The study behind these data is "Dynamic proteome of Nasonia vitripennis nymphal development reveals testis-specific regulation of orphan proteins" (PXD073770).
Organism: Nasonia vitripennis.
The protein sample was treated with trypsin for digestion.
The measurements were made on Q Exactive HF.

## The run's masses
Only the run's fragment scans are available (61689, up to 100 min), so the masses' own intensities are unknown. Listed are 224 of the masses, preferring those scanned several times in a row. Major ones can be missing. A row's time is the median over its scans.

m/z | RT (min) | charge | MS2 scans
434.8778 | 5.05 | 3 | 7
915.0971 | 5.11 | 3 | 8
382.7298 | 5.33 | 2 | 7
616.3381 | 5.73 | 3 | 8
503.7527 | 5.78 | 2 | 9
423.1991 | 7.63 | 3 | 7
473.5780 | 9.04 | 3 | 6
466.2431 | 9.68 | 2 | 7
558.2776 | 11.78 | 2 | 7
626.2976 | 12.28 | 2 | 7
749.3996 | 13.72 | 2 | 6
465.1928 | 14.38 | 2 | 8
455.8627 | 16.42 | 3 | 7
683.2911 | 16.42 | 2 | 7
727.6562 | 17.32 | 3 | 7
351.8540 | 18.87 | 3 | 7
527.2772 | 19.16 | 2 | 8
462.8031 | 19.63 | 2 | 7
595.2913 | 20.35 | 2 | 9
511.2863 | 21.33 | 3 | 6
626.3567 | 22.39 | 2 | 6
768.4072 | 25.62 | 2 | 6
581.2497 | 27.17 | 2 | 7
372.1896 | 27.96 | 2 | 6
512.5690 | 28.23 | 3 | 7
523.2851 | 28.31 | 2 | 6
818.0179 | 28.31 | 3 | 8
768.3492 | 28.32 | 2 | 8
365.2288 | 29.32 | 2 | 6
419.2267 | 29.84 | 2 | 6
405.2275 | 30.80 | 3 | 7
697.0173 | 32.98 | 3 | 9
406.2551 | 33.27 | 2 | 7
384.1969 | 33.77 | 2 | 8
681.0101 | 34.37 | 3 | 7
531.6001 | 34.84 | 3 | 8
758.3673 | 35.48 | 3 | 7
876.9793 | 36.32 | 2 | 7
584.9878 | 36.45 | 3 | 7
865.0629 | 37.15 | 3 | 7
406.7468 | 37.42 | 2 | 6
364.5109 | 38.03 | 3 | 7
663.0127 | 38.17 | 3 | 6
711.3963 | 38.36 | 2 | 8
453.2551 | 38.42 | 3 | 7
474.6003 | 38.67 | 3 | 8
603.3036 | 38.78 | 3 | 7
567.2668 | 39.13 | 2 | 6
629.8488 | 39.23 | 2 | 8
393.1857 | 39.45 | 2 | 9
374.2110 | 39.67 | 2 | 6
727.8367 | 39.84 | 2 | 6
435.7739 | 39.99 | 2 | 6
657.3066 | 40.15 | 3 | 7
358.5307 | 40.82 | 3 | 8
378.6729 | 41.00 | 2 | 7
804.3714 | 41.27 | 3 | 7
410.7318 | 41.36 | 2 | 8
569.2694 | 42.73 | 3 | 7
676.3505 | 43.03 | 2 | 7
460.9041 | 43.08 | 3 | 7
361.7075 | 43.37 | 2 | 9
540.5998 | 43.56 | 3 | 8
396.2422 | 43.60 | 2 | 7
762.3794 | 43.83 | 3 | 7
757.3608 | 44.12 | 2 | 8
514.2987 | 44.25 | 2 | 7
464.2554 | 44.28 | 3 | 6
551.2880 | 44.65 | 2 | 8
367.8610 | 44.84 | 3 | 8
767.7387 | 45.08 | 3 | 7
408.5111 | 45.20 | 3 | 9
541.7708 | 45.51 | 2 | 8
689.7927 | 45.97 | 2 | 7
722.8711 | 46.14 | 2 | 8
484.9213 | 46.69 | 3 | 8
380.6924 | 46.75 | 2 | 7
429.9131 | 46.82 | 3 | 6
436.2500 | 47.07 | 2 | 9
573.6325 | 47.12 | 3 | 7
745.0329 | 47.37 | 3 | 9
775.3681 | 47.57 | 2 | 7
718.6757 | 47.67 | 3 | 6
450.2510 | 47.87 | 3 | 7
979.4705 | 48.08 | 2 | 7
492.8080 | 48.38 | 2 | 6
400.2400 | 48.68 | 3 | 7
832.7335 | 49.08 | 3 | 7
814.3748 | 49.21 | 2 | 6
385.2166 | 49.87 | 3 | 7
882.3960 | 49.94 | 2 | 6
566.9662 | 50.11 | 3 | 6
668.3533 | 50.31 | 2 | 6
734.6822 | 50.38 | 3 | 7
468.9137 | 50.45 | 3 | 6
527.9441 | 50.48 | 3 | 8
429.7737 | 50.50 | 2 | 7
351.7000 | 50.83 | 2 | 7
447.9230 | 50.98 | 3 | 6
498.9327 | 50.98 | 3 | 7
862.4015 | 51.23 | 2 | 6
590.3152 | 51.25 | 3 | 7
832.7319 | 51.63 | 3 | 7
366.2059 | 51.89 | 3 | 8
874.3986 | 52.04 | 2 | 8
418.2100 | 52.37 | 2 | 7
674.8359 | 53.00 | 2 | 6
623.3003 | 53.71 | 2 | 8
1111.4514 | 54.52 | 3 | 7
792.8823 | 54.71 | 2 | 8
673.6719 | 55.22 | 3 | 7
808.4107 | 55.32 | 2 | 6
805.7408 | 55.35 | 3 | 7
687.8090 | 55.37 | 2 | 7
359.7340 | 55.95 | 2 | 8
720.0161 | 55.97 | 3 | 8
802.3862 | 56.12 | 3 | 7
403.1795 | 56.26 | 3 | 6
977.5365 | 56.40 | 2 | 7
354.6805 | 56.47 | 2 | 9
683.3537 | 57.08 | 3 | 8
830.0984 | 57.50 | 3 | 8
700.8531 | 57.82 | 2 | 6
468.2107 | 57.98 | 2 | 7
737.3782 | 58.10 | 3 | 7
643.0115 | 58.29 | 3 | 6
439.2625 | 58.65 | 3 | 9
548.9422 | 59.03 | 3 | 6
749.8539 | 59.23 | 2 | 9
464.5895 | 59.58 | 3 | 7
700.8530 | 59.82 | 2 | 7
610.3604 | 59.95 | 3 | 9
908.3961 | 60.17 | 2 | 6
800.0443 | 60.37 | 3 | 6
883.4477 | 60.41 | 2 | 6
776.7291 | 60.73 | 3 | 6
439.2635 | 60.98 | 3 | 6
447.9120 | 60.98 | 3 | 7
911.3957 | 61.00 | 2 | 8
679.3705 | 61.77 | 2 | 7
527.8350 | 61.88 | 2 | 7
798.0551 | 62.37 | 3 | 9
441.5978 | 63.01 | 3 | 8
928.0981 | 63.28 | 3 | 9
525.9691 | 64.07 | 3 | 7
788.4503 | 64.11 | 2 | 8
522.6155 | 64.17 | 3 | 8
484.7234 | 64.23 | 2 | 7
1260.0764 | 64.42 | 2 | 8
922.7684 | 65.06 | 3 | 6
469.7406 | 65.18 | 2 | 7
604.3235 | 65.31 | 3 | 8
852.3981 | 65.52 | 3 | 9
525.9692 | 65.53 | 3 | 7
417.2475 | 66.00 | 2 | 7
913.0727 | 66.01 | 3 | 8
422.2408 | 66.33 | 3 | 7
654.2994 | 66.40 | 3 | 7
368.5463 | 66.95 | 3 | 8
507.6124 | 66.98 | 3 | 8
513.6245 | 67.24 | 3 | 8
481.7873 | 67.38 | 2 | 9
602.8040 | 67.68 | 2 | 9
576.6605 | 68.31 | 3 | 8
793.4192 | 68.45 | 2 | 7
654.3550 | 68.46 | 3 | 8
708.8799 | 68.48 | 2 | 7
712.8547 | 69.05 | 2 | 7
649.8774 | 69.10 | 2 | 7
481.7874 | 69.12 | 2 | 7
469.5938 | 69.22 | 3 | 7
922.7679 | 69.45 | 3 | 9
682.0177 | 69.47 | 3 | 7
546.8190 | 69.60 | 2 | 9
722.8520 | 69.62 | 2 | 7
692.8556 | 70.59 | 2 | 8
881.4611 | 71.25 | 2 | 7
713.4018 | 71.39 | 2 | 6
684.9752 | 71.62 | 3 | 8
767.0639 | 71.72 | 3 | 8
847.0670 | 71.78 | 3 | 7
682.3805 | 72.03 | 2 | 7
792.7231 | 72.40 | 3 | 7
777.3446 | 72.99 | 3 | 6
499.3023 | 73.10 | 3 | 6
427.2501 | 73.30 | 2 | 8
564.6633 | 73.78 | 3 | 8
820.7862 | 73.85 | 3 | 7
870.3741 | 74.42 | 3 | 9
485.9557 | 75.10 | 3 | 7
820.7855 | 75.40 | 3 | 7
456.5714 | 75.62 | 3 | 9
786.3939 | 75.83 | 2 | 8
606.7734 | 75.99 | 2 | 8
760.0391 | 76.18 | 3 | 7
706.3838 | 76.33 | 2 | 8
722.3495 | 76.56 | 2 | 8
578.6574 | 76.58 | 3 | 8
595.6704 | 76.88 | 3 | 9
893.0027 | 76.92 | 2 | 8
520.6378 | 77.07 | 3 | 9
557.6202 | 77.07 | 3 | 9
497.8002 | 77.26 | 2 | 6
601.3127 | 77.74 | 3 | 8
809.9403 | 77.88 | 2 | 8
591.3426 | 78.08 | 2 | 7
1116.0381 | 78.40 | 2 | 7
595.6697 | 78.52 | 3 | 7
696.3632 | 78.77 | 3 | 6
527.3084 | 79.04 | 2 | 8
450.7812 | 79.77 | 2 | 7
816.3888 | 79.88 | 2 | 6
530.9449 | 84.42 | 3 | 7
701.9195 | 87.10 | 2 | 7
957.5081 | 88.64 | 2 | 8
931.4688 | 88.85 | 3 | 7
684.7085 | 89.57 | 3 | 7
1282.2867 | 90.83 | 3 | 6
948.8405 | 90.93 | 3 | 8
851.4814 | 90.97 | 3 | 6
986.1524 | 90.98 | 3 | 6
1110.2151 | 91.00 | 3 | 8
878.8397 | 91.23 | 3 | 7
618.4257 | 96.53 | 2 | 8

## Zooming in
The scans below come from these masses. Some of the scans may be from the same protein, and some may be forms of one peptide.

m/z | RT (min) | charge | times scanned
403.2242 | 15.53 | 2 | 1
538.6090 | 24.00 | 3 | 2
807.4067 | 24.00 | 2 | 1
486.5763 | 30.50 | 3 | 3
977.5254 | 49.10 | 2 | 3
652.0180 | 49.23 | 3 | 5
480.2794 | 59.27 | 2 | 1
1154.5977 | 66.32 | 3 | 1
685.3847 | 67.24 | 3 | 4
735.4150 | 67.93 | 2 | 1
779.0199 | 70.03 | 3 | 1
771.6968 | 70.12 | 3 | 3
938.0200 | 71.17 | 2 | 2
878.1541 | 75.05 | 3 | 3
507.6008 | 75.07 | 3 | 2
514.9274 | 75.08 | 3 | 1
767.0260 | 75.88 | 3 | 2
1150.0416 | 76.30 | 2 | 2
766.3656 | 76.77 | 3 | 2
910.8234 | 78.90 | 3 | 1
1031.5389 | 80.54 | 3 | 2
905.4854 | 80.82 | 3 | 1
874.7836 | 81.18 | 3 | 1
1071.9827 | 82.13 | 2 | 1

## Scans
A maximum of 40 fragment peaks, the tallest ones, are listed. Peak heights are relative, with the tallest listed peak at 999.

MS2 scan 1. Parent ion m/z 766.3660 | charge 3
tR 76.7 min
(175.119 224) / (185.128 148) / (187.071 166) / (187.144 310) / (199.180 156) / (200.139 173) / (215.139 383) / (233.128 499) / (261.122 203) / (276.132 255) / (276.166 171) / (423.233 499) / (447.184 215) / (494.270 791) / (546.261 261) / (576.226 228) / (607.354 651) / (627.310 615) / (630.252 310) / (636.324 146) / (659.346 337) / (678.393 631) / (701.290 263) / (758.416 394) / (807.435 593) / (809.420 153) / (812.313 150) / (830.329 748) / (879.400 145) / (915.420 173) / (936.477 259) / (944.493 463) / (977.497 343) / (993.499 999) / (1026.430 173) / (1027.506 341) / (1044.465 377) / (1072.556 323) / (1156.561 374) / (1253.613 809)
Peptide candidates:
- ITPGTGGMEAEPYGEEALAFTR	almost certain
Protein: Staphylococcal nuclease domain-containing protein 1 (A0A7M7H6T8)
Annotation: 175.119 = y1, 185.128 = internal AL, 187.071 = internal GE, 187.144 = a2, 215.139 = b2, 233.128 = internal PY-CO, 261.122 = internal PY, 276.166 = y2, 423.233 = y3, 447.184 = internal EPYG, 494.270 = y4, 576.226 = internal PYGEE, 607.354 = y5, 627.310 = y11++, 678.393 = y6, 807.435 = y7, 915.420 = b10, 936.477 = y8, 993.499 = y9, 1044.465 = b11, 1156.561 = y10, 1253.613 = y11

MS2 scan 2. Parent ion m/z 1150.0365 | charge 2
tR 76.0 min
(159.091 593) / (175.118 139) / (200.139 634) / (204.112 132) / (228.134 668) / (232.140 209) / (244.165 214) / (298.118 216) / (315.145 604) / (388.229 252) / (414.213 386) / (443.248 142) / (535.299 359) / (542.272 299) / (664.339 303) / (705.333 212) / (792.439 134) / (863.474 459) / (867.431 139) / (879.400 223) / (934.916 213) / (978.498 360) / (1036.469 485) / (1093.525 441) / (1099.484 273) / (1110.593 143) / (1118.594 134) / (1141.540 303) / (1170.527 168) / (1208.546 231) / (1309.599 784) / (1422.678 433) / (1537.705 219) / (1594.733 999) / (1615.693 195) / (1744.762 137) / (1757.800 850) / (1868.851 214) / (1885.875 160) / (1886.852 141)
Peptide candidates:
- NIWQYGDITDDDAKEFGVGR	almost certain
Protein: Staphylococcal nuclease domain-containing protein 1 (A0A7M7H6T8)
Annotation: 159.091 = imm(W), 175.118 = y1, 200.139 = a2, 228.134 = b2, 232.140 = y2, 315.145 = internal WQ, 388.229 = y4, 414.213 = b3, 535.299 = y5, 542.272 = b4, 664.339 = y6, 705.333 = b5, 792.439 = y7, 863.474 = y8, 879.400 = y16++, 934.916 = y17-NH3++, 978.498 = y9, 1036.469 = y18++, 1093.525 = y10, 1208.546 = y11, 1309.599 = y12, 1422.678 = y13, 1537.705 = y14, 1594.733 = y15, 1757.800 = y16

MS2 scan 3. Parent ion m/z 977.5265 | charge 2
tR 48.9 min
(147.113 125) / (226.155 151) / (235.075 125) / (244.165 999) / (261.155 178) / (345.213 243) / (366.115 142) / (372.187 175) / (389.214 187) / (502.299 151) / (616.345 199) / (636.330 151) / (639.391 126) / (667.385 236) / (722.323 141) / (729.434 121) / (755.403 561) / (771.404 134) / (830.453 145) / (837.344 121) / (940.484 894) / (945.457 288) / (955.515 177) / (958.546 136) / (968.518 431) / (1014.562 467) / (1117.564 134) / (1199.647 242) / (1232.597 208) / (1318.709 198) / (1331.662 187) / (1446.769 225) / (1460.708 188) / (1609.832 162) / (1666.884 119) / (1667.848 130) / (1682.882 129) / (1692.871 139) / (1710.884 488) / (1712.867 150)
Peptide candidates:
- LRQEIDANPPLAGAYTPK	highly likely
Protein: Staphylococcal nuclease domain-containing protein 1 (A0A7M7H6T8)
Annotation: 147.113 = y1, 226.155 = y2-H2O, 244.165 = y2, 345.213 = y3, 636.330 = y6, 755.403 = b6, 940.484 = b8, 968.518 = parent-H2O++, 1014.562 = y10, 1117.564 = b10-NH3, 1199.647 = y12, 1318.709 = b12, 1446.769 = b14, 1609.832 = b15, 1682.882 = a16, 1692.871 = b16-H2O, 1710.884 = b16

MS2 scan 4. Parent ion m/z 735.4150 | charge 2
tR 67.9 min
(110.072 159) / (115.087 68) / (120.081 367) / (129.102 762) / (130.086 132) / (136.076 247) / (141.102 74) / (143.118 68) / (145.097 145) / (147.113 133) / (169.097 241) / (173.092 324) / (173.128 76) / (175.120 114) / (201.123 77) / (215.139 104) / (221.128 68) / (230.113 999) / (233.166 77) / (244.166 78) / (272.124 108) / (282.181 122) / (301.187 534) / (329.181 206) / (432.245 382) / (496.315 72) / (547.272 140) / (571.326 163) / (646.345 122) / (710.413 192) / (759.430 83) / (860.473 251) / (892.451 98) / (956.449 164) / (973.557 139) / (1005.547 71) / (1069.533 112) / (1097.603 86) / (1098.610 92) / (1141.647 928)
Peptide candidates:
- TAGVPAITLVDPTSK	almost certain
Protein: Staphylococcal nuclease domain-containing protein 1 (A0A7M7H6T8)
Annotation: 129.102 = y1-H2O, 130.086 = y1-NH3, 141.102 = internal PA-CO, 145.097 = a2, 147.113 = y1, 169.097 = internal PA, 173.092 = b2, 215.139 = internal IT, 230.113 = b3, 282.181 = internal PAI, 301.187 = a4, 329.181 = b4, 432.245 = y4, 496.315 = internal PAITL, 547.272 = y5, 571.326 = y11++, 646.345 = y6, 759.430 = y7, 860.473 = y8, 973.557 = y9, 1141.647 = y11

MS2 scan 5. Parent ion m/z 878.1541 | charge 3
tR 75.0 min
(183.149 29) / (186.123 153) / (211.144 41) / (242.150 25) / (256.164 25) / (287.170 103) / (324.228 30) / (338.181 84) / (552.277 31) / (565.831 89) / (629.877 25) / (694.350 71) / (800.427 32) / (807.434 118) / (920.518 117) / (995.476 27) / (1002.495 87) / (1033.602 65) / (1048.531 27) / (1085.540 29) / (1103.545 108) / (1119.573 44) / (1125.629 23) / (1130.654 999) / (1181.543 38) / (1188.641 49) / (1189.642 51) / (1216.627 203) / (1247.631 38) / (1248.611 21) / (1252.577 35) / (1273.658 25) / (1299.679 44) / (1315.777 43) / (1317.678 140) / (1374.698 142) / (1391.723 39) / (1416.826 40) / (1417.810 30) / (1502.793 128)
Peptide candidates:
- AAIQAFREDTITGKPLLLNIEYR	almost certain
Protein: Staphylococcal nuclease domain-containing protein 1 (A0A7M7H6T8)
Annotation: 183.149 = internal PL-CO, 186.123 = internal GK, 211.144 = internal PL, 242.150 = internal IQ, 256.164 = b3, 287.170 = internal TGK, 324.228 = internal PLL, 338.181 = y2, 552.277 = b10++, 565.831 = y9++, 629.877 = y10++, 694.350 = y5, 800.427 = b15++, 807.434 = y6, 920.518 = y7, 1002.495 = b9, 1033.602 = y8, 1085.540 = b10-H2O, 1103.545 = b10, 1130.654 = y9, 1188.641 = a11, 1189.642 = a11 iso1, 1216.627 = b11, 1315.777 = y11, 1317.678 = b12, 1374.698 = b13, 1416.826 = y12, 1502.793 = b14

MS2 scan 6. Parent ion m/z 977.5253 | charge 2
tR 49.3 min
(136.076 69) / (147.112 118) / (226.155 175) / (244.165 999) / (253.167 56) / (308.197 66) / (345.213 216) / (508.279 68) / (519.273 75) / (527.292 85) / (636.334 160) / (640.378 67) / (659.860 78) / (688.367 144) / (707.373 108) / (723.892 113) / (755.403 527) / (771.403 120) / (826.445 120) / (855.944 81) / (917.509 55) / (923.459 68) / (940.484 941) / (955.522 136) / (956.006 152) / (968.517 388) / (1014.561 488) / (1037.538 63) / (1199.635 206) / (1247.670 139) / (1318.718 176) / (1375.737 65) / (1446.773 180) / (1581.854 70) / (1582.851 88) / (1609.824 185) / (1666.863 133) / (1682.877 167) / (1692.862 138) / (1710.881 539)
Same precursor as scan 3 and at about the same time. The peaks in common include scan 3's b15, b16, y1, y2, y3, y6, y10 and y12.
Peptide candidates:
- LRQEIDANPPLAGAYTPK	almost certain
Protein: Staphylococcal nuclease domain-containing protein 1 (A0A7M7H6T8)
Annotation: 136.076 = imm(Y), 147.112 = y1, 226.155 = y2-H2O, 244.165 = y2, 253.167 = b2-NH3, 308.197 = internal PPL, 345.213 = y3, 508.279 = y4, 519.273 = b9++, 527.292 = b4, 636.334 = y6, 640.378 = b5, 659.860 = b12++, 688.367 = b13++, 707.373 = y7, 723.892 = b14++, 755.403 = b6, 826.445 = b7, 855.944 = b16++, 917.509 = y9, 923.459 = b8-NH3, 940.484 = b8, 968.517 = parent-H2O++, 1014.561 = y10, 1037.538 = b9, 1199.635 = y12, 1247.670 = b11, 1318.718 = b12, 1375.737 = b13, 1446.773 = b14, 1609.824 = b15, 1666.863 = y16-H2O, 1682.877 = a16, 1692.862 = b16-H2O, 1710.881 = b16

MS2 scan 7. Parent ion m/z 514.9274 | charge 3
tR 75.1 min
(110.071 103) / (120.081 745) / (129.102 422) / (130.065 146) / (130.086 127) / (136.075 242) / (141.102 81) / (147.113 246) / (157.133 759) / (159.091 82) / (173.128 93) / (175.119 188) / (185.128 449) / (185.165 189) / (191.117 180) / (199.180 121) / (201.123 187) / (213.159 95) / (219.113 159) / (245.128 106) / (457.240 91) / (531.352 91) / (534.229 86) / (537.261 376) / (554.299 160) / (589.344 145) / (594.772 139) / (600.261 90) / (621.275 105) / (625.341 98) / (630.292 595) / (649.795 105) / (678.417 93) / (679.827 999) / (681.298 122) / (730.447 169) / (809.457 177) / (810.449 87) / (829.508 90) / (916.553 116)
Peptide candidates:
- ALVADGFLIC(cam)TQGR with a sodium ion in place of a proton (+21.982 Da) (unlocalised)	less likely
Protein: Staphylococcal nuclease domain-containing protein 1 (A0A7M7H6T8), if the peptide is right
Annotation: 120.081 = imm(F), 157.133 = a2, 175.119 = y1, 185.128 = b2, 185.165 = internal LV-CO, 213.159 = internal LV, 594.772 = y10++, 621.275 = y5, 630.292 = y11++, 679.827 = y12++

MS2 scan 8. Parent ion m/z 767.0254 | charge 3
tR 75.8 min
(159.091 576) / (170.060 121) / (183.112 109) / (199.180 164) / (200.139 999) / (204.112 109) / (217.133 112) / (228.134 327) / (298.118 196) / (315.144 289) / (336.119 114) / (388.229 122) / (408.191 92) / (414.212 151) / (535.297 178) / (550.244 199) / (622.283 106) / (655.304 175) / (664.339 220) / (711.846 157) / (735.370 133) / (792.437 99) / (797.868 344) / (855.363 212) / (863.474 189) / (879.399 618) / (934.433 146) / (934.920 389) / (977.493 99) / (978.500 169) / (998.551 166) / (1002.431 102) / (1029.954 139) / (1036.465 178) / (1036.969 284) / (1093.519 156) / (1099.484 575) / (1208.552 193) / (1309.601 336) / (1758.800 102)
Same neutral mass as scan 2, in a different charge state and at about the same time. Shared peaks include that scan's y7, y8, y9, y10, y11, y12, y16++ and y18++.
Peptide candidates:
- NIWQYGDITDDDAKEFGVGR	almost certain
Protein: Staphylococcal nuclease domain-containing protein 1 (A0A7M7H6T8)
Annotation: 159.091 = imm(W), 200.139 = a2, 228.134 = b2, 315.144 = internal WQ, 336.119 = internal YGD, 388.229 = y4, 414.212 = b3, 535.297 = y5, 655.304 = y12++, 664.339 = y6, 711.846 = y13++, 792.437 = y7, 797.868 = y15++, 863.474 = y8, 879.399 = y16++, 934.433 = y17-H2O++, 934.920 = y17-NH3++, 978.500 = y9, 1036.465 = y18++, 1036.969 = y18++ iso1, 1093.519 = y10, 1208.552 = y11, 1309.601 = y12

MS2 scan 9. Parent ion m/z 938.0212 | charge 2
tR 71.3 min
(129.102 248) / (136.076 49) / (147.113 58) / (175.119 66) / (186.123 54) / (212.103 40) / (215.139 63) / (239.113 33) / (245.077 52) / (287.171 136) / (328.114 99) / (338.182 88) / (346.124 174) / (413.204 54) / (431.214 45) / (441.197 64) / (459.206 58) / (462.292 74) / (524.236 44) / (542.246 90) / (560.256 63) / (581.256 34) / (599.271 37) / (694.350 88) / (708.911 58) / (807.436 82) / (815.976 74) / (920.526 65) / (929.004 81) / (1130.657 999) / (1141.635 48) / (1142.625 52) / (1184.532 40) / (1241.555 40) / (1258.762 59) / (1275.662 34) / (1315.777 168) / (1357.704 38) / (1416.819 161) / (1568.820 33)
Compared with scan 5, this peptide measures about 757.41 Da lighter. Shared peaks include that scan's y2, y5, y6, y7, y9, y11 and y12. Shifted by that mass: scan 5's b9 to 245.077 (b2 here), b10 to 346.124 (b3 here), b11 to 459.206 (b4 here), b12 to 560.256 (b5 here).
Peptide candidates:
- EDTITGKPLLLNIEYR	highly likely
Protein: Staphylococcal nuclease domain-containing protein 1 (A0A7M7H6T8)
Annotation: 136.076 = imm(Y), 175.119 = y1, 186.123 = internal GK, 215.139 = internal TI, 245.077 = b2, 287.171 = internal TGK, 328.114 = b3-H2O, 338.182 = y2, 346.124 = b3, 413.204 = b8-NH3++, 431.214 = a4, 441.197 = b4-H2O, 459.206 = b4, 542.246 = b5-H2O, 560.256 = b5, 599.271 = b6-H2O, 694.350 = y5, 708.911 = y12++, 807.436 = y6, 815.976 = y14++, 920.526 = y7, 929.004 = parent-H2O++, 1130.657 = y9, 1258.762 = y10, 1315.777 = y11, 1416.819 = y12

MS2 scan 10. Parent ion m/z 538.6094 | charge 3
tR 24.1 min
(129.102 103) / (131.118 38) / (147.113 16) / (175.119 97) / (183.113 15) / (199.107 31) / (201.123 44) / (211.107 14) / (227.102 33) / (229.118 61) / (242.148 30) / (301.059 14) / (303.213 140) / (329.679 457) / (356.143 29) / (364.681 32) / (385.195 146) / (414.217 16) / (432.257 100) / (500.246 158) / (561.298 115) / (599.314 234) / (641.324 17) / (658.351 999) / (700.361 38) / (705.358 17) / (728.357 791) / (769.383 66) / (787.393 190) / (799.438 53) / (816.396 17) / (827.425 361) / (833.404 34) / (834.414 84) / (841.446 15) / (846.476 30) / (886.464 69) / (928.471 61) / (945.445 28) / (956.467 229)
Peptide candidates:
- DRVEVEVEPEEKR	almost certain
Protein: Staphylococcal nuclease domain-containing protein 1 (A0A7M7H6T8)
Annotation: 175.119 = y1, 199.107 = internal EP-CO, 201.123 = internal VE-CO, 211.107 = internal VE-H2O, 227.102 = internal EP, 229.118 = internal VE, 303.213 = y2, 329.679 = y5++, 356.143 = internal EPE, 364.681 = b6++, 385.195 = y6-H2O++, 414.217 = b7++, 432.257 = y3, 500.246 = b4, 561.298 = y4, 599.314 = b5, 641.324 = y5-NH3, 658.351 = y5, 700.361 = a6, 728.357 = b6, 769.383 = y6-H2O, 787.393 = y6, 827.425 = b7, 886.464 = y7, 928.471 = a8, 956.467 = b8

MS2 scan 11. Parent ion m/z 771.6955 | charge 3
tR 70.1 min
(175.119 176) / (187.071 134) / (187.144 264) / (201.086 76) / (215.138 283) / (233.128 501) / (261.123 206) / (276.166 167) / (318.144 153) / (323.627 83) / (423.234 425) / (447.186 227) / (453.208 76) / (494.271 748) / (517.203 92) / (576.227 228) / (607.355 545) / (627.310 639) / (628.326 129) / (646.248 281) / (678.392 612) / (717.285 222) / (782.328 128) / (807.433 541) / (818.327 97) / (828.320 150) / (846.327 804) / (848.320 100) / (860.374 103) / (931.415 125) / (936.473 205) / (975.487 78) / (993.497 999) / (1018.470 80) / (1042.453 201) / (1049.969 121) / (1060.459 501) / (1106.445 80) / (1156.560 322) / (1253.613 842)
Relative to scan 1, the neutral mass is about 15.99 Da heavier. Shared peaks include scan 1's y5, y6, y7, y8, y9, y10, y11 and y11++. Moved by the same mass: scan 1's b10 to 931.415, b11 to 1060.459.
Peptide candidates:
- ITPGTGGM(ox)EAEPYGEEALAFTR	almost certain
Protein: Staphylococcal nuclease domain-containing protein 1 (A0A7M7H6T8)
Annotation: 175.119 = y1, 187.071 = internal GE, 187.144 = a2, 201.086 = internal EA, 215.138 = b2, 233.128 = internal PY-CO, 261.123 = internal PY, 276.166 = y2, 318.144 = internal PYG, 423.234 = y3, 447.186 = internal EPYG, 494.271 = y4, 517.203 = internal PGTGGM(ox), 576.227 = internal PYGEE, 607.355 = y5, 627.310 = y11++, 678.392 = y6, 807.433 = y7, 860.374 = b9, 931.415 = b10, 936.473 = y8, 975.487 = y9-H2O, 993.497 = y9, 1042.453 = b11-H2O, 1049.969 = y20++, 1060.459 = b11, 1156.560 = y10, 1253.613 = y11

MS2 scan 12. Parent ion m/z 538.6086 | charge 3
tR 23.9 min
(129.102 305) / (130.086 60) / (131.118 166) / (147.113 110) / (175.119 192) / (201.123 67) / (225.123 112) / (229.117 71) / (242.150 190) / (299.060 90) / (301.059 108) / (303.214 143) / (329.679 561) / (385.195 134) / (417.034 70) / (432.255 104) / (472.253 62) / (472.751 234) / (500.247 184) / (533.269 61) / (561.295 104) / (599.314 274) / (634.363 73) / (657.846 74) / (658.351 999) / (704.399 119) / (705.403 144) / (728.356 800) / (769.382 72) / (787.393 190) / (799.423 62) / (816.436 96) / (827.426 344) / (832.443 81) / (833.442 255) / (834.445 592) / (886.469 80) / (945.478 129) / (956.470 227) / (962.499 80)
Same precursor as scan 10 and at about the same time. The peaks in common include scan 10's y1, y2, y3, y4, y5, y5++, y6 and y7.
Peptide candidates:
- DRVEVEVEPEEKR	almost certain
Protein: Staphylococcal nuclease domain-containing protein 1 (A0A7M7H6T8)
Annotation: 175.119 = y1, 201.123 = internal VE-CO, 229.117 = internal VE, 303.214 = y2, 329.679 = y5++, 385.195 = y6-H2O++, 432.255 = y3, 472.253 = a4, 500.247 = b4, 561.295 = y4, 599.314 = b5, 658.351 = y5, 728.356 = b6, 769.382 = y6-H2O, 787.393 = y6, 827.426 = b7, 886.469 = y7, 956.470 = b8

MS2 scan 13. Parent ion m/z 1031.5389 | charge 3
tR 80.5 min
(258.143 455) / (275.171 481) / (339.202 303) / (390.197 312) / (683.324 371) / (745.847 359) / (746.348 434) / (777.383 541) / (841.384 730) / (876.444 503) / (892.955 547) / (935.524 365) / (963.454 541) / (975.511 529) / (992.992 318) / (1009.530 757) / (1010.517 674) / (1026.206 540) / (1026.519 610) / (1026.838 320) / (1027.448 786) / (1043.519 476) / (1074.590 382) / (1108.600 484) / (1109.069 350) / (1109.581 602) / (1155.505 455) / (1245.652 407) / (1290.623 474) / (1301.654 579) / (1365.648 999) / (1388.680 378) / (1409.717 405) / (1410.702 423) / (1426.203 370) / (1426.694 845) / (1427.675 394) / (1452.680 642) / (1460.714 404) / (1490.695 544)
Peptide candidates:
- KIDYQEVVVSEVTDELHVYTQKVDQK	highly likely
Protein: Staphylococcal nuclease domain-containing protein 1 (A0A7M7H6T8)
Annotation: 258.143 = y2-NH3, 275.171 = y2, 339.202 = b3-H2O, 390.197 = y3, 777.383 = b6, 876.444 = b7, 892.955 = y15-H2O++, 975.511 = b8, 992.992 = b17++, 1009.530 = y8, 1074.590 = b9, 1108.600 = y9, 1109.069 = y19++, 1109.581 = y19++ iso1, 1245.652 = y10, 1409.717 = b24++, 1426.203 = y24++, 1426.694 = y24++ iso1

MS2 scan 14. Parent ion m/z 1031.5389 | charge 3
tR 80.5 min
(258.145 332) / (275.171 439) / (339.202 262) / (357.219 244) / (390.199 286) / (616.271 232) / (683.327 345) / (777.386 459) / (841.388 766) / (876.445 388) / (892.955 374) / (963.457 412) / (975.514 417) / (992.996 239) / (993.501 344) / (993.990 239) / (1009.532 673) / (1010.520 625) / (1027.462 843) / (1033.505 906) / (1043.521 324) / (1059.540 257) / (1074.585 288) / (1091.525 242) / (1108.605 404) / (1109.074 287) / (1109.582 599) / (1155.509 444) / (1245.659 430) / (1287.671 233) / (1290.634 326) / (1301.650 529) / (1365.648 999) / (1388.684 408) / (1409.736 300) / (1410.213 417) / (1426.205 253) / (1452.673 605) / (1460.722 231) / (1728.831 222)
The same precursor as scan 13 and at about the same time. The peaks in common include scan 13's b17++, y2, y3, y8, y9, y10, y19++ and y24++.
Peptide candidates:
- KIDYQEVVVSEVTDELHVYTQKVDQK	highly likely
Protein: Staphylococcal nuclease domain-containing protein 1 (A0A7M7H6T8)
Annotation: 258.145 = y2-NH3, 275.171 = y2, 339.202 = b3-H2O, 390.199 = y3, 777.386 = b6, 876.445 = b7, 892.955 = y15-H2O++, 975.514 = b8, 992.996 = b17++, 993.501 = b17++ iso1, 1009.532 = y8, 1059.540 = y18++, 1074.585 = b9, 1108.605 = y9, 1109.074 = y19++, 1109.582 = y19++ iso1, 1245.659 = y10, 1426.205 = y24++

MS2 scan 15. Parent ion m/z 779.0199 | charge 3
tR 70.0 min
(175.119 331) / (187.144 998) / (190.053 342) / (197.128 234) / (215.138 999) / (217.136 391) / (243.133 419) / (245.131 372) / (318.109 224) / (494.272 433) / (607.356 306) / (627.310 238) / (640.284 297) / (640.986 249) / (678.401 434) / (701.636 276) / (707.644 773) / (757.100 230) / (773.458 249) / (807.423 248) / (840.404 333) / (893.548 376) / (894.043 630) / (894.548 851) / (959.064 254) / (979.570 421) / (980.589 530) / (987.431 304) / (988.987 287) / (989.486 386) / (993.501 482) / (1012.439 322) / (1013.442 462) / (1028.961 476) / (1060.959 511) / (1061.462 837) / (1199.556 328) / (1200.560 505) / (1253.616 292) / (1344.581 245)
Peptide candidates:
- ITPGTGGM(ox)EAEPYGEEALAFTR + a sodium ion in place of a proton (+21.982 Da) (site open)	less likely
Protein: Staphylococcal nuclease domain-containing protein 1 (A0A7M7H6T8), if the peptide is right
Annotation: 175.119 = y1, 187.144 = a2, 197.128 = b2-H2O, 215.138 = b2, 494.272 = y4, 607.356 = y5, 627.310 = y11++, 678.401 = y6, 707.644 = y20+++, 993.501 = y9, 1012.439 = y19++, 1028.961 = y20-CH4SO++, 1060.959 = y20++, 1061.462 = y20++ iso1, 1253.616 = y11

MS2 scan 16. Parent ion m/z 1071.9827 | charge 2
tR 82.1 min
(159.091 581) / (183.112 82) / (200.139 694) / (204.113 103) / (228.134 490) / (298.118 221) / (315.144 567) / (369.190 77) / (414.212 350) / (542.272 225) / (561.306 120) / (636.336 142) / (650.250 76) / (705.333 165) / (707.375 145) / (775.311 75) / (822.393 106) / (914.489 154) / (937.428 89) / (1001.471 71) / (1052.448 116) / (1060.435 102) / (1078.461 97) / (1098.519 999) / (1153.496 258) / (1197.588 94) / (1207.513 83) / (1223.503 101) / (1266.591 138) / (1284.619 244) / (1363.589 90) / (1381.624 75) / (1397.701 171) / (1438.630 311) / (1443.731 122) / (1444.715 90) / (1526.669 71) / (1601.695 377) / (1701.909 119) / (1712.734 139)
Compared with scan 8, the neutral mass is about 156.10 Da lighter. The peaks in common include scan 8's b2 and b3. Shifted by that mass: that scan's y7 to 636.336 (y6 here), y8 to 707.375 (y7 here), y9 to 822.393 (y8 here), y10 to 937.428 (y9 here), y11 to 1052.448 (y10 here).
Peptide candidates:
- NIWQYGDITDDDAKEFGVG	almost certain
Protein: Staphylococcal nuclease domain-containing protein 1 (A0A7M7H6T8)
Annotation: 159.091 = imm(W), 200.139 = a2, 228.134 = b2, 315.144 = internal WQ, 414.212 = b3, 542.272 = b4, 636.336 = y6, 705.333 = b5, 707.375 = y7, 822.393 = y8, 937.428 = y9, 1052.448 = y10, 1153.496 = y11, 1266.591 = y12, 1363.589 = y13-H2O, 1381.624 = y13, 1438.630 = y14, 1601.695 = y15, 1712.734 = y16-NH3

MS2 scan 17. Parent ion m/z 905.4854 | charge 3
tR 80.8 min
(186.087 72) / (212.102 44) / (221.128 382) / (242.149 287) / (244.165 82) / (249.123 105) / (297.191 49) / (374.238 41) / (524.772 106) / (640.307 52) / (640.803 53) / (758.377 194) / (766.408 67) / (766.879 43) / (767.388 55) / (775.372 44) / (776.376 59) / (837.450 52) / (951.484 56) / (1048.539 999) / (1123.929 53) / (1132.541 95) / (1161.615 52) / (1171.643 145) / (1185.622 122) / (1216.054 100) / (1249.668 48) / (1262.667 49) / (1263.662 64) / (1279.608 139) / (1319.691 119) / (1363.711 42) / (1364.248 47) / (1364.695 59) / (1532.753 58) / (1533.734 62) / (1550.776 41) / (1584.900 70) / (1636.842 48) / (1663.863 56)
Peptide candidates:
- VAAMPAGFAGEKPFATENTLAIVALPK	about even
Protein: Staphylococcal nuclease domain-containing protein 1 (A0A7M7H6T8), if the peptide is right
Annotation: 242.149 = b3, 244.165 = y2, 1171.643 = y23++, 1263.662 = y25-H2O++, 1584.900 = y15
Likely co-fragmented peptide: NASESLRPGGYFIGTIPNAYELVSR/3 at m/z 904.46, with 186.087 = b2, 758.377 = b7, 766.408 = y6, 837.450 = y7, 951.484 = y8, 1048.539 = y9, 1132.541 = b11, 1262.667 = y11, 1279.608 = b12, 1319.691 = y12

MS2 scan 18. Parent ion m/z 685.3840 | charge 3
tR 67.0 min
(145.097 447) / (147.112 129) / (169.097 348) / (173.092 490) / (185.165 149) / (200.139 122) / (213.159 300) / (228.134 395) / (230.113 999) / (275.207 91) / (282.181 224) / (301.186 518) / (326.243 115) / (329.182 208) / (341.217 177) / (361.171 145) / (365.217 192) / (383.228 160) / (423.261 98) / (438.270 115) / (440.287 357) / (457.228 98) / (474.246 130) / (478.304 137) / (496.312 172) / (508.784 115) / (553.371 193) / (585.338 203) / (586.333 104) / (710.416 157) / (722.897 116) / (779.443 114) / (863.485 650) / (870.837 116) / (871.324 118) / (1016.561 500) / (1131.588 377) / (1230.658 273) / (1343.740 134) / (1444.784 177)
Compared with scan 4, this peptide measures about 584.31 Da heavier. Recurring here: scan 4's b2, b3, b4 and y1. Moved by the same mass: that scan's y4 to 1016.561 (y9 here), y5 to 1131.588 (y10 here), y6 to 1230.658 (y11 here), y7 to 1343.740 (y12 here), y8 to 1444.784 (y13 here).
Peptide candidates:
- TAGVPAITLVDPTSKEDIVK	almost certain
Protein: Staphylococcal nuclease domain-containing protein 1 (A0A7M7H6T8)
Annotation: 145.097 = a2, 147.112 = y1, 169.097 = internal PA, 173.092 = b2, 185.165 = internal LV-CO, 213.159 = internal LV, 228.134 = internal AGV, 230.113 = b3, 282.181 = internal PAI, 301.186 = a4, 329.182 = b4, 383.228 = internal PAIT, 457.228 = internal EDIV, 496.312 = internal PAITL, 508.784 = y9++, 722.897 = y13++, 779.443 = y14++, 863.485 = y16++, 1016.561 = y9, 1131.588 = y10, 1230.658 = y11, 1343.740 = y12, 1444.784 = y13

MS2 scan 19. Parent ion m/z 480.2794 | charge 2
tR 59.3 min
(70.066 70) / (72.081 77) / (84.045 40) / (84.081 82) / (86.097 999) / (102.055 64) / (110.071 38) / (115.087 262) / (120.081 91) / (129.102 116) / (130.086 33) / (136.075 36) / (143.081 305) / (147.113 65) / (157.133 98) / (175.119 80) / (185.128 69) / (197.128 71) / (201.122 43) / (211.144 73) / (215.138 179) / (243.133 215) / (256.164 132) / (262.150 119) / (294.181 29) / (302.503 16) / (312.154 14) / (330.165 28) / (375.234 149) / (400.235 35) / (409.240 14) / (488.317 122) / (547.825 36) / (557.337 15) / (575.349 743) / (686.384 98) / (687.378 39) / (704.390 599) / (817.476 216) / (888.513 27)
Peptide candidates:
- AALESLLSR	almost certain
Protein: Staphylococcal nuclease domain-containing protein 1 (A0A7M7H6T8)
Annotation: 84.045 = imm(E-H2O), 86.097 = imm(L/I), 102.055 = imm(E), 115.087 = a2, 143.081 = b2, 157.133 = internal AL-CO, 175.119 = y1, 185.128 = internal AL, 201.122 = internal SL, 215.138 = internal LE-CO, 243.133 = internal LE, 256.164 = b3, 262.150 = y2, 312.154 = internal LES-H2O, 330.165 = internal LES, 375.234 = y3, 400.235 = y7-H2O++, 409.240 = y7++, 488.317 = y4, 557.337 = y5-H2O, 575.349 = y5, 686.384 = y6-H2O, 704.390 = y6, 817.476 = y7, 888.513 = y8

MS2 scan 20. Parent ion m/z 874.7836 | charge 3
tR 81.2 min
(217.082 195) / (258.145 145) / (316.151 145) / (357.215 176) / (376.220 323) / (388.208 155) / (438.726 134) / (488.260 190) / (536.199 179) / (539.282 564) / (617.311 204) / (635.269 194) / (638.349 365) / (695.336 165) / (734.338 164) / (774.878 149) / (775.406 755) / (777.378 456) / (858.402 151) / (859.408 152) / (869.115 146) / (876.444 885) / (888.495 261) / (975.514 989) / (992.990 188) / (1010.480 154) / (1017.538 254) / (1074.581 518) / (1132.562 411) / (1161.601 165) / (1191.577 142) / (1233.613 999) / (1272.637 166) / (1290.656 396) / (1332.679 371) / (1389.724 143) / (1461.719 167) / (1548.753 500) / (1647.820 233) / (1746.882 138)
Relative to scan 13, the neutral mass is about 470.27 Da lighter. Recurring here: that scan's b6, b7, b8, b9 and b17++. Moved by the same mass: scan 13's y9 to 638.349 (y5 here).
Peptide candidates:
- KIDYQEVVVSEVTDELHVYTQK	almost certain
Protein: Staphylococcal nuclease domain-containing protein 1 (A0A7M7H6T8)
Annotation: 217.082 = internal SE, 258.145 = y2-NH3, 316.151 = internal VSE, 357.215 = b3, 376.220 = y3, 388.208 = y6++, 438.726 = b7++, 488.260 = b8++, 536.199 = internal DYQE, 539.282 = y4, 617.311 = y10++, 638.349 = y5, 774.878 = y13++, 775.406 = y6, 777.378 = b6, 876.444 = b7, 888.495 = y7, 975.514 = b8, 992.990 = b17++, 1017.538 = y8, 1074.581 = b9, 1132.562 = y9, 1233.613 = y10, 1272.637 = b11-H2O, 1290.656 = b11, 1332.679 = y11, 1389.724 = b12, 1461.719 = y12, 1548.753 = y13, 1647.820 = y14, 1746.882 = y15

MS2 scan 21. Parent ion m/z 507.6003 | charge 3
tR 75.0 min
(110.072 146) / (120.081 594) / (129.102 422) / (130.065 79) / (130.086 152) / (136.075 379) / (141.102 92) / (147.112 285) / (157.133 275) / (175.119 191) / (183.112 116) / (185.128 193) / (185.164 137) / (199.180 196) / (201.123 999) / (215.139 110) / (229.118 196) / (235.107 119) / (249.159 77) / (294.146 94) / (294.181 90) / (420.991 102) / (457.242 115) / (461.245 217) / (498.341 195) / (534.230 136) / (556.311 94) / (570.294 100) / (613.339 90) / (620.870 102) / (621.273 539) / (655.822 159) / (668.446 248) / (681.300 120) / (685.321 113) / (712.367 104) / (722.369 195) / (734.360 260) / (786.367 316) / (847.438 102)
Peptide candidates:
- ALVADGFLIC(cam)TQGR	highly likely
Protein: Staphylococcal nuclease domain-containing protein 1 (A0A7M7H6T8)
Annotation: 120.081 = imm(F), 157.133 = a2, 175.119 = y1, 185.128 = b2, 461.245 = y4, 621.273 = y5, 734.360 = y6, 847.438 = y7

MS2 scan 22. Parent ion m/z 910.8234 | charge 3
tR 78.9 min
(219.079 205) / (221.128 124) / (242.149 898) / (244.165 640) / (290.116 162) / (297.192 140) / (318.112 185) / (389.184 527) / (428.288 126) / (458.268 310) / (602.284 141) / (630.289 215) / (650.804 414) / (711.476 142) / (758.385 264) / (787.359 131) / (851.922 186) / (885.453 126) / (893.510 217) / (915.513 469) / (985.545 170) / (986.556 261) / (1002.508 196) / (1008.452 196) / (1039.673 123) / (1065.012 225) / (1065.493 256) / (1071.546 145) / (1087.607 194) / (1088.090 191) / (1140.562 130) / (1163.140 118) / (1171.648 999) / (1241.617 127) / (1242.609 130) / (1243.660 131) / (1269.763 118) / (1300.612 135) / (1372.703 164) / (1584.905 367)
Peptide candidates:
- VAAM(ox)PAGFAGEKPFATENTLAIVALPK	highly likely
Protein: Staphylococcal nuclease domain-containing protein 1 (A0A7M7H6T8)
Annotation: 219.079 = internal AM(ox), 242.149 = b3, 244.165 = y2, 290.116 = internal AAM(ox), 389.184 = b4, 428.288 = y4, 711.476 = y7, 985.545 = y19++, 1087.607 = y21++, 1163.140 = y23-NH3++, 1171.648 = y23++, 1269.763 = y12, 1584.905 = y15

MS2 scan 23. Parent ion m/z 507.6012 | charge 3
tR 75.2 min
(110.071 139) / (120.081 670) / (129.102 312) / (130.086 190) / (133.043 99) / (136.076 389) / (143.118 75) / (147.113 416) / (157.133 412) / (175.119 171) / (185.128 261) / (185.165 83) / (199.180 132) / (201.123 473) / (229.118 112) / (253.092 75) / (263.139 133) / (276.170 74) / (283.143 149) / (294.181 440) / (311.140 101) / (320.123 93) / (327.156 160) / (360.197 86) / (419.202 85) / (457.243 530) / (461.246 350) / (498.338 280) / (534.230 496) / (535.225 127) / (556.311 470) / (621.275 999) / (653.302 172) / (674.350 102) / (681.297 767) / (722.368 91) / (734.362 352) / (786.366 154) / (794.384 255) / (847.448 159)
Same precursor as scan 21 and at about the same time. Recurring here: scan 21's b2, y1, y4, y5, y6 and y7.
Peptide candidates:
- ALVADGFLIC(cam)TQGR	almost certain
Protein: Staphylococcal nuclease domain-containing protein 1 (A0A7M7H6T8)
Annotation: 120.081 = imm(F), 133.043 = imm(C(cam)), 157.133 = a2, 175.119 = y1, 185.128 = b2, 311.140 = y5++, 320.123 = internal DGF, 360.197 = y3, 461.246 = y4, 621.275 = y5, 674.350 = b7, 734.362 = y6, 847.448 = y7

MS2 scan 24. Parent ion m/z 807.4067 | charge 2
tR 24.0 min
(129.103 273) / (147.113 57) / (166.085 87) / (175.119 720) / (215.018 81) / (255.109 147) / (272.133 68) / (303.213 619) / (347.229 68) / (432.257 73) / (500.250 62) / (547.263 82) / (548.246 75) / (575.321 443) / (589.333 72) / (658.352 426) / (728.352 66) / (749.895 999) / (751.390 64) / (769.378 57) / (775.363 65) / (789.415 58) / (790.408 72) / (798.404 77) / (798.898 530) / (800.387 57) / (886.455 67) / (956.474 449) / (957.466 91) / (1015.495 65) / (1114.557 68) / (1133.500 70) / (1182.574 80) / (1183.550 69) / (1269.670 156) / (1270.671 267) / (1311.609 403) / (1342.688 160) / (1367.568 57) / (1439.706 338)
Same neutral mass as scan 12, in a different charge state and at about the same time. Shared peaks include scan 12's b4, b6, b8, y1, y2, y3, y5 and y7.
Peptide candidates:
- DRVEVEVEPEEKR	almost certain
Protein: Staphylococcal nuclease domain-containing protein 1 (A0A7M7H6T8)
Annotation: 175.119 = y1, 255.109 = b2-NH3, 272.133 = b2, 303.213 = y2, 432.257 = y3, 500.250 = b4, 658.352 = y5, 728.352 = b6, 749.895 = y12++, 769.378 = y6-H2O, 798.404 = parent-H2O++, 798.898 = parent-NH3++, 886.455 = y7, 956.474 = b8, 1015.495 = y8, 1114.557 = y9, 1182.574 = b10, 1311.609 = b11, 1342.688 = y11, 1439.706 = b12

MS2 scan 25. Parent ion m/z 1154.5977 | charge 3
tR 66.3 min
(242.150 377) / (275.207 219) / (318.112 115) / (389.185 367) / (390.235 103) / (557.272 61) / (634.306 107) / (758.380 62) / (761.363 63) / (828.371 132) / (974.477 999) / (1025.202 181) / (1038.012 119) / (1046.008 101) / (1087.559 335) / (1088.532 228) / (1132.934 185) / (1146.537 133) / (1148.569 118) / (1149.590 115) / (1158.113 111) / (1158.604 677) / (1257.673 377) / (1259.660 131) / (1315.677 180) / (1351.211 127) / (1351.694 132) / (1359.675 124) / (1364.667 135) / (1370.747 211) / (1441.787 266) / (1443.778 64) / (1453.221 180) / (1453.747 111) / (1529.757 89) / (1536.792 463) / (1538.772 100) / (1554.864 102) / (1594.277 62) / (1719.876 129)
Peptide candidates:
- VAAM(ox)PAGFAGEKPFATENTLAIVALPKDEDDKK selected as M+1	highly likely
Protein: Staphylococcal nuclease domain-containing protein 1 (A0A7M7H6T8)
Annotation: 242.150 = b3, 275.207 = y2, 389.185 = b4, 390.235 = y3, 557.272 = b6, 634.306 = y5, 761.363 = b8, 974.477 = y8, 1046.008 = b21++, 1087.559 = y9, 1148.569 = parent-NH3+++, 1149.590 = y21-NH3++, 1158.113 = y21++, 1158.604 = y10, 1257.673 = y11, 1370.747 = y12, 1441.787 = y13, 1536.792 = y29++, 1554.864 = y14

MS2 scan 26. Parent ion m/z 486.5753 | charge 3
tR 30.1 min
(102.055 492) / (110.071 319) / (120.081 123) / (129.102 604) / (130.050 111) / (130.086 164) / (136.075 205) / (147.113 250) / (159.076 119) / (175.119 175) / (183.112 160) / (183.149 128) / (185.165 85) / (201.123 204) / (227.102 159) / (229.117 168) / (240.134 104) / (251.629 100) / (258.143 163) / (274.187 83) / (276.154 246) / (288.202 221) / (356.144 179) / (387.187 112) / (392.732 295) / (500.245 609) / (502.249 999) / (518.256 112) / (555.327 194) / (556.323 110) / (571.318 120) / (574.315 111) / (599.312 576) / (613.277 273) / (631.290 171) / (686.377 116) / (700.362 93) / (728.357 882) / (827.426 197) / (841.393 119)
Relative to scan 24, this peptide measures about 156.09 Da lighter. Shared peaks include that scan's b4 and b6. Moved by the same mass: that scan's y3 to 276.154 (y2 here), y5 to 502.249 (y4 here).
Peptide candidates:
- DRVEVEVEPEEK	almost certain
Protein: Staphylococcal nuclease domain-containing protein 1 (A0A7M7H6T8)
Annotation: 102.055 = imm(E), 129.102 = y1-H2O, 130.086 = y1-NH3, 147.113 = y1, 201.123 = internal VE-CO, 227.102 = internal EP, 229.117 = internal VE, 251.629 = y4++, 258.143 = y2-H2O, 276.154 = y2, 356.144 = internal EPE, 387.187 = y3-H2O, 500.245 = b4, 502.249 = y4, 518.256 = b9-H2O++, 571.318 = a5, 599.312 = b5, 613.277 = y5-H2O, 631.290 = y5, 700.362 = a6, 728.357 = b6, 827.426 = b7, 841.393 = y7-H2O

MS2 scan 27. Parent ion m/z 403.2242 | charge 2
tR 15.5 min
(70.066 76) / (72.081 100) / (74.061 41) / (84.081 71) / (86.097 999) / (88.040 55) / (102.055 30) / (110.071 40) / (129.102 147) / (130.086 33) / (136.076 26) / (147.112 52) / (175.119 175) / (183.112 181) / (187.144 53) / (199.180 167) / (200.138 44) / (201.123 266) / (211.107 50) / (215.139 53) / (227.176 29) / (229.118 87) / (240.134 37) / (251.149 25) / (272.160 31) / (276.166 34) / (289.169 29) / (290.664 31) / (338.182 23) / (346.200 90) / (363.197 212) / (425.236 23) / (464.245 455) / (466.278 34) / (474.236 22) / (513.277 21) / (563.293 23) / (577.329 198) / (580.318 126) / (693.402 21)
Peptide candidates:
- EVITSTR	almost certain
Protein: Staphylococcal nuclease domain-containing protein 1 (A0A7M7H6T8)
Annotation: 72.081 = imm(V), 74.061 = imm(T), 86.097 = imm(L/I), 102.055 = a1, 175.119 = y1, 187.144 = internal IT-CO, 201.123 = a2, 211.107 = b2-H2O, 215.139 = internal IT, 229.118 = b2, 276.166 = y2, 289.169 = y5++, 363.197 = y3, 425.236 = b4-H2O, 464.245 = y4, 577.329 = y5

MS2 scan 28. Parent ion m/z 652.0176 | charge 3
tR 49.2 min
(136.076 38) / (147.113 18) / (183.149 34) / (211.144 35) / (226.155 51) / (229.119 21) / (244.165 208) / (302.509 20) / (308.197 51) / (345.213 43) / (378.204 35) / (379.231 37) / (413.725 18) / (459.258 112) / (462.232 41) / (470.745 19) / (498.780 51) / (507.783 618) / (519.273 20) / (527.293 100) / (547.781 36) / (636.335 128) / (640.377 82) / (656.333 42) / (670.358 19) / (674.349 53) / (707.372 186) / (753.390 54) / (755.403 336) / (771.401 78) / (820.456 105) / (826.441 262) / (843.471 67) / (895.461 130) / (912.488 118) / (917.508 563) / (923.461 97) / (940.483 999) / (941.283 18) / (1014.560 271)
Same neutral mass as scan 6, at another charge and at about the same time. The peaks in common include scan 6's b9++, y1, y2, y3, y6, y7, y9 and y10.
Peptide candidates:
- LRQEIDANPPLAGAYTPK	almost certain
Protein: Staphylococcal nuclease domain-containing protein 1 (A0A7M7H6T8)
Annotation: 136.076 = imm(Y), 147.113 = y1, 183.149 = internal PL-CO, 211.144 = internal PL, 226.155 = y2-H2O, 229.119 = internal ID, 244.165 = y2, 308.197 = internal PPL, 345.213 = y3, 378.204 = b6++, 379.231 = internal PPLA, 413.725 = b7++, 459.258 = y9++, 462.232 = b8-NH3++, 470.745 = b8++, 498.780 = y10-H2O++, 507.783 = y10++, 519.273 = b9++, 527.293 = b4, 636.335 = y6, 640.377 = b5, 707.372 = y7, 755.403 = b6, 820.456 = y8, 826.441 = b7, 895.461 = b17-H2O++, 912.488 = a8, 917.508 = y9, 923.461 = b8-NH3, 940.483 = b8, 1014.560 = y10

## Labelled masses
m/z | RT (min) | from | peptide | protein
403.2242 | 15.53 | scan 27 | EVITSTR | Staphylococcal nuclease domain-containing protein 1 (A0A7M7H6T8)
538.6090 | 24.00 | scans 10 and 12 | DRVEVEVEPEEKR | Staphylococcal nuclease domain-containing protein 1 (A0A7M7H6T8)
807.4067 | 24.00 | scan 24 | DRVEVEVEPEEKR | Staphylococcal nuclease domain-containing protein 1 (A0A7M7H6T8)
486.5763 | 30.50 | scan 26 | DRVEVEVEPEEK | Staphylococcal nuclease domain-containing protein 1 (A0A7M7H6T8)
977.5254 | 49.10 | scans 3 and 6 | LRQEIDANPPLAGAYTPK | Staphylococcal nuclease domain-containing protein 1 (A0A7M7H6T8)
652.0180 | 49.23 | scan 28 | LRQEIDANPPLAGAYTPK | Staphylococcal nuclease domain-containing protein 1 (A0A7M7H6T8)
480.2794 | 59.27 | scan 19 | AALESLLSR | Staphylococcal nuclease domain-containing protein 1 (A0A7M7H6T8)
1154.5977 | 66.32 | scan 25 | VAAM(ox)PAGFAGEKPFATENTLAIVALPKDEDDKK selected as M+1 | Staphylococcal nuclease domain-containing protein 1 (A0A7M7H6T8)
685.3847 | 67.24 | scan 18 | TAGVPAITLVDPTSKEDIVK | Staphylococcal nuclease domain-containing protein 1 (A0A7M7H6T8)
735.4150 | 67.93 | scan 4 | TAGVPAITLVDPTSK | Staphylococcal nuclease domain-containing protein 1 (A0A7M7H6T8)
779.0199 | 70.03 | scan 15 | ITPGTGGM(ox)EAEPYGEEALAFTR with a sodium ion in place of a proton (+21.982 Da); the site is not settled (only a guess) | Staphylococcal nuclease domain-containing protein 1 (A0A7M7H6T8), if the peptide is right
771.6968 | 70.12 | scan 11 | ITPGTGGM(ox)EAEPYGEEALAFTR | Staphylococcal nuclease domain-containing protein 1 (A0A7M7H6T8)
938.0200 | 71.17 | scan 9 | EDTITGKPLLLNIEYR | Staphylococcal nuclease domain-containing protein 1 (A0A7M7H6T8)
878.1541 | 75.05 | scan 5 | AAIQAFREDTITGKPLLLNIEYR | Staphylococcal nuclease domain-containing protein 1 (A0A7M7H6T8)
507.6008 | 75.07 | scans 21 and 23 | ALVADGFLIC(cam)TQGR | Staphylococcal nuclease domain-containing protein 1 (A0A7M7H6T8)
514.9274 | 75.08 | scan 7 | ALVADGFLIC(cam)TQGR with a sodium ion in place of a proton (+21.982 Da); the site is not settled (only a guess) | Staphylococcal nuclease domain-containing protein 1 (A0A7M7H6T8), if the peptide is right
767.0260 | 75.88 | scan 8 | NIWQYGDITDDDAKEFGVGR | Staphylococcal nuclease domain-containing protein 1 (A0A7M7H6T8)
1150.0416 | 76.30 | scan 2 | NIWQYGDITDDDAKEFGVGR | Staphylococcal nuclease domain-containing protein 1 (A0A7M7H6T8)
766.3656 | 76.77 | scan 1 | ITPGTGGMEAEPYGEEALAFTR | Staphylococcal nuclease domain-containing protein 1 (A0A7M7H6T8)
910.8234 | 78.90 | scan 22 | VAAM(ox)PAGFAGEKPFATENTLAIVALPK | Staphylococcal nuclease domain-containing protein 1 (A0A7M7H6T8)
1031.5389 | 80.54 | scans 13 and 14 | KIDYQEVVVSEVTDELHVYTQKVDQK | Staphylococcal nuclease domain-containing protein 1 (A0A7M7H6T8)
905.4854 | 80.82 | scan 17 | VAAMPAGFAGEKPFATENTLAIVALPK (uncertain) | Staphylococcal nuclease domain-containing protein 1 (A0A7M7H6T8), if the peptide is right
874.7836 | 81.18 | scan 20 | KIDYQEVVVSEVTDELHVYTQK | Staphylococcal nuclease domain-containing protein 1 (A0A7M7H6T8)
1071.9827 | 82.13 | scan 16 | NIWQYGDITDDDAKEFGVG | Staphylococcal nuclease domain-containing protein 1 (A0A7M7H6T8)

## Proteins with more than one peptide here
- Scans 1, 2, 3, 4, 5, 6, 8, 9, 10, 11, 12, 13, 14, 16, 18, 19, 20, 21, 22, 23, 24, 25, 26, 27 and 28: 17 peptides of Staphylococcal nuclease domain-containing protein 1 (A0A7M7H6T8). These scans cover residues 557-578, 653-665, 675-727, 766-862 and 886-905 of its 905 residues. Scans 7, 15 and 17 may belong here too.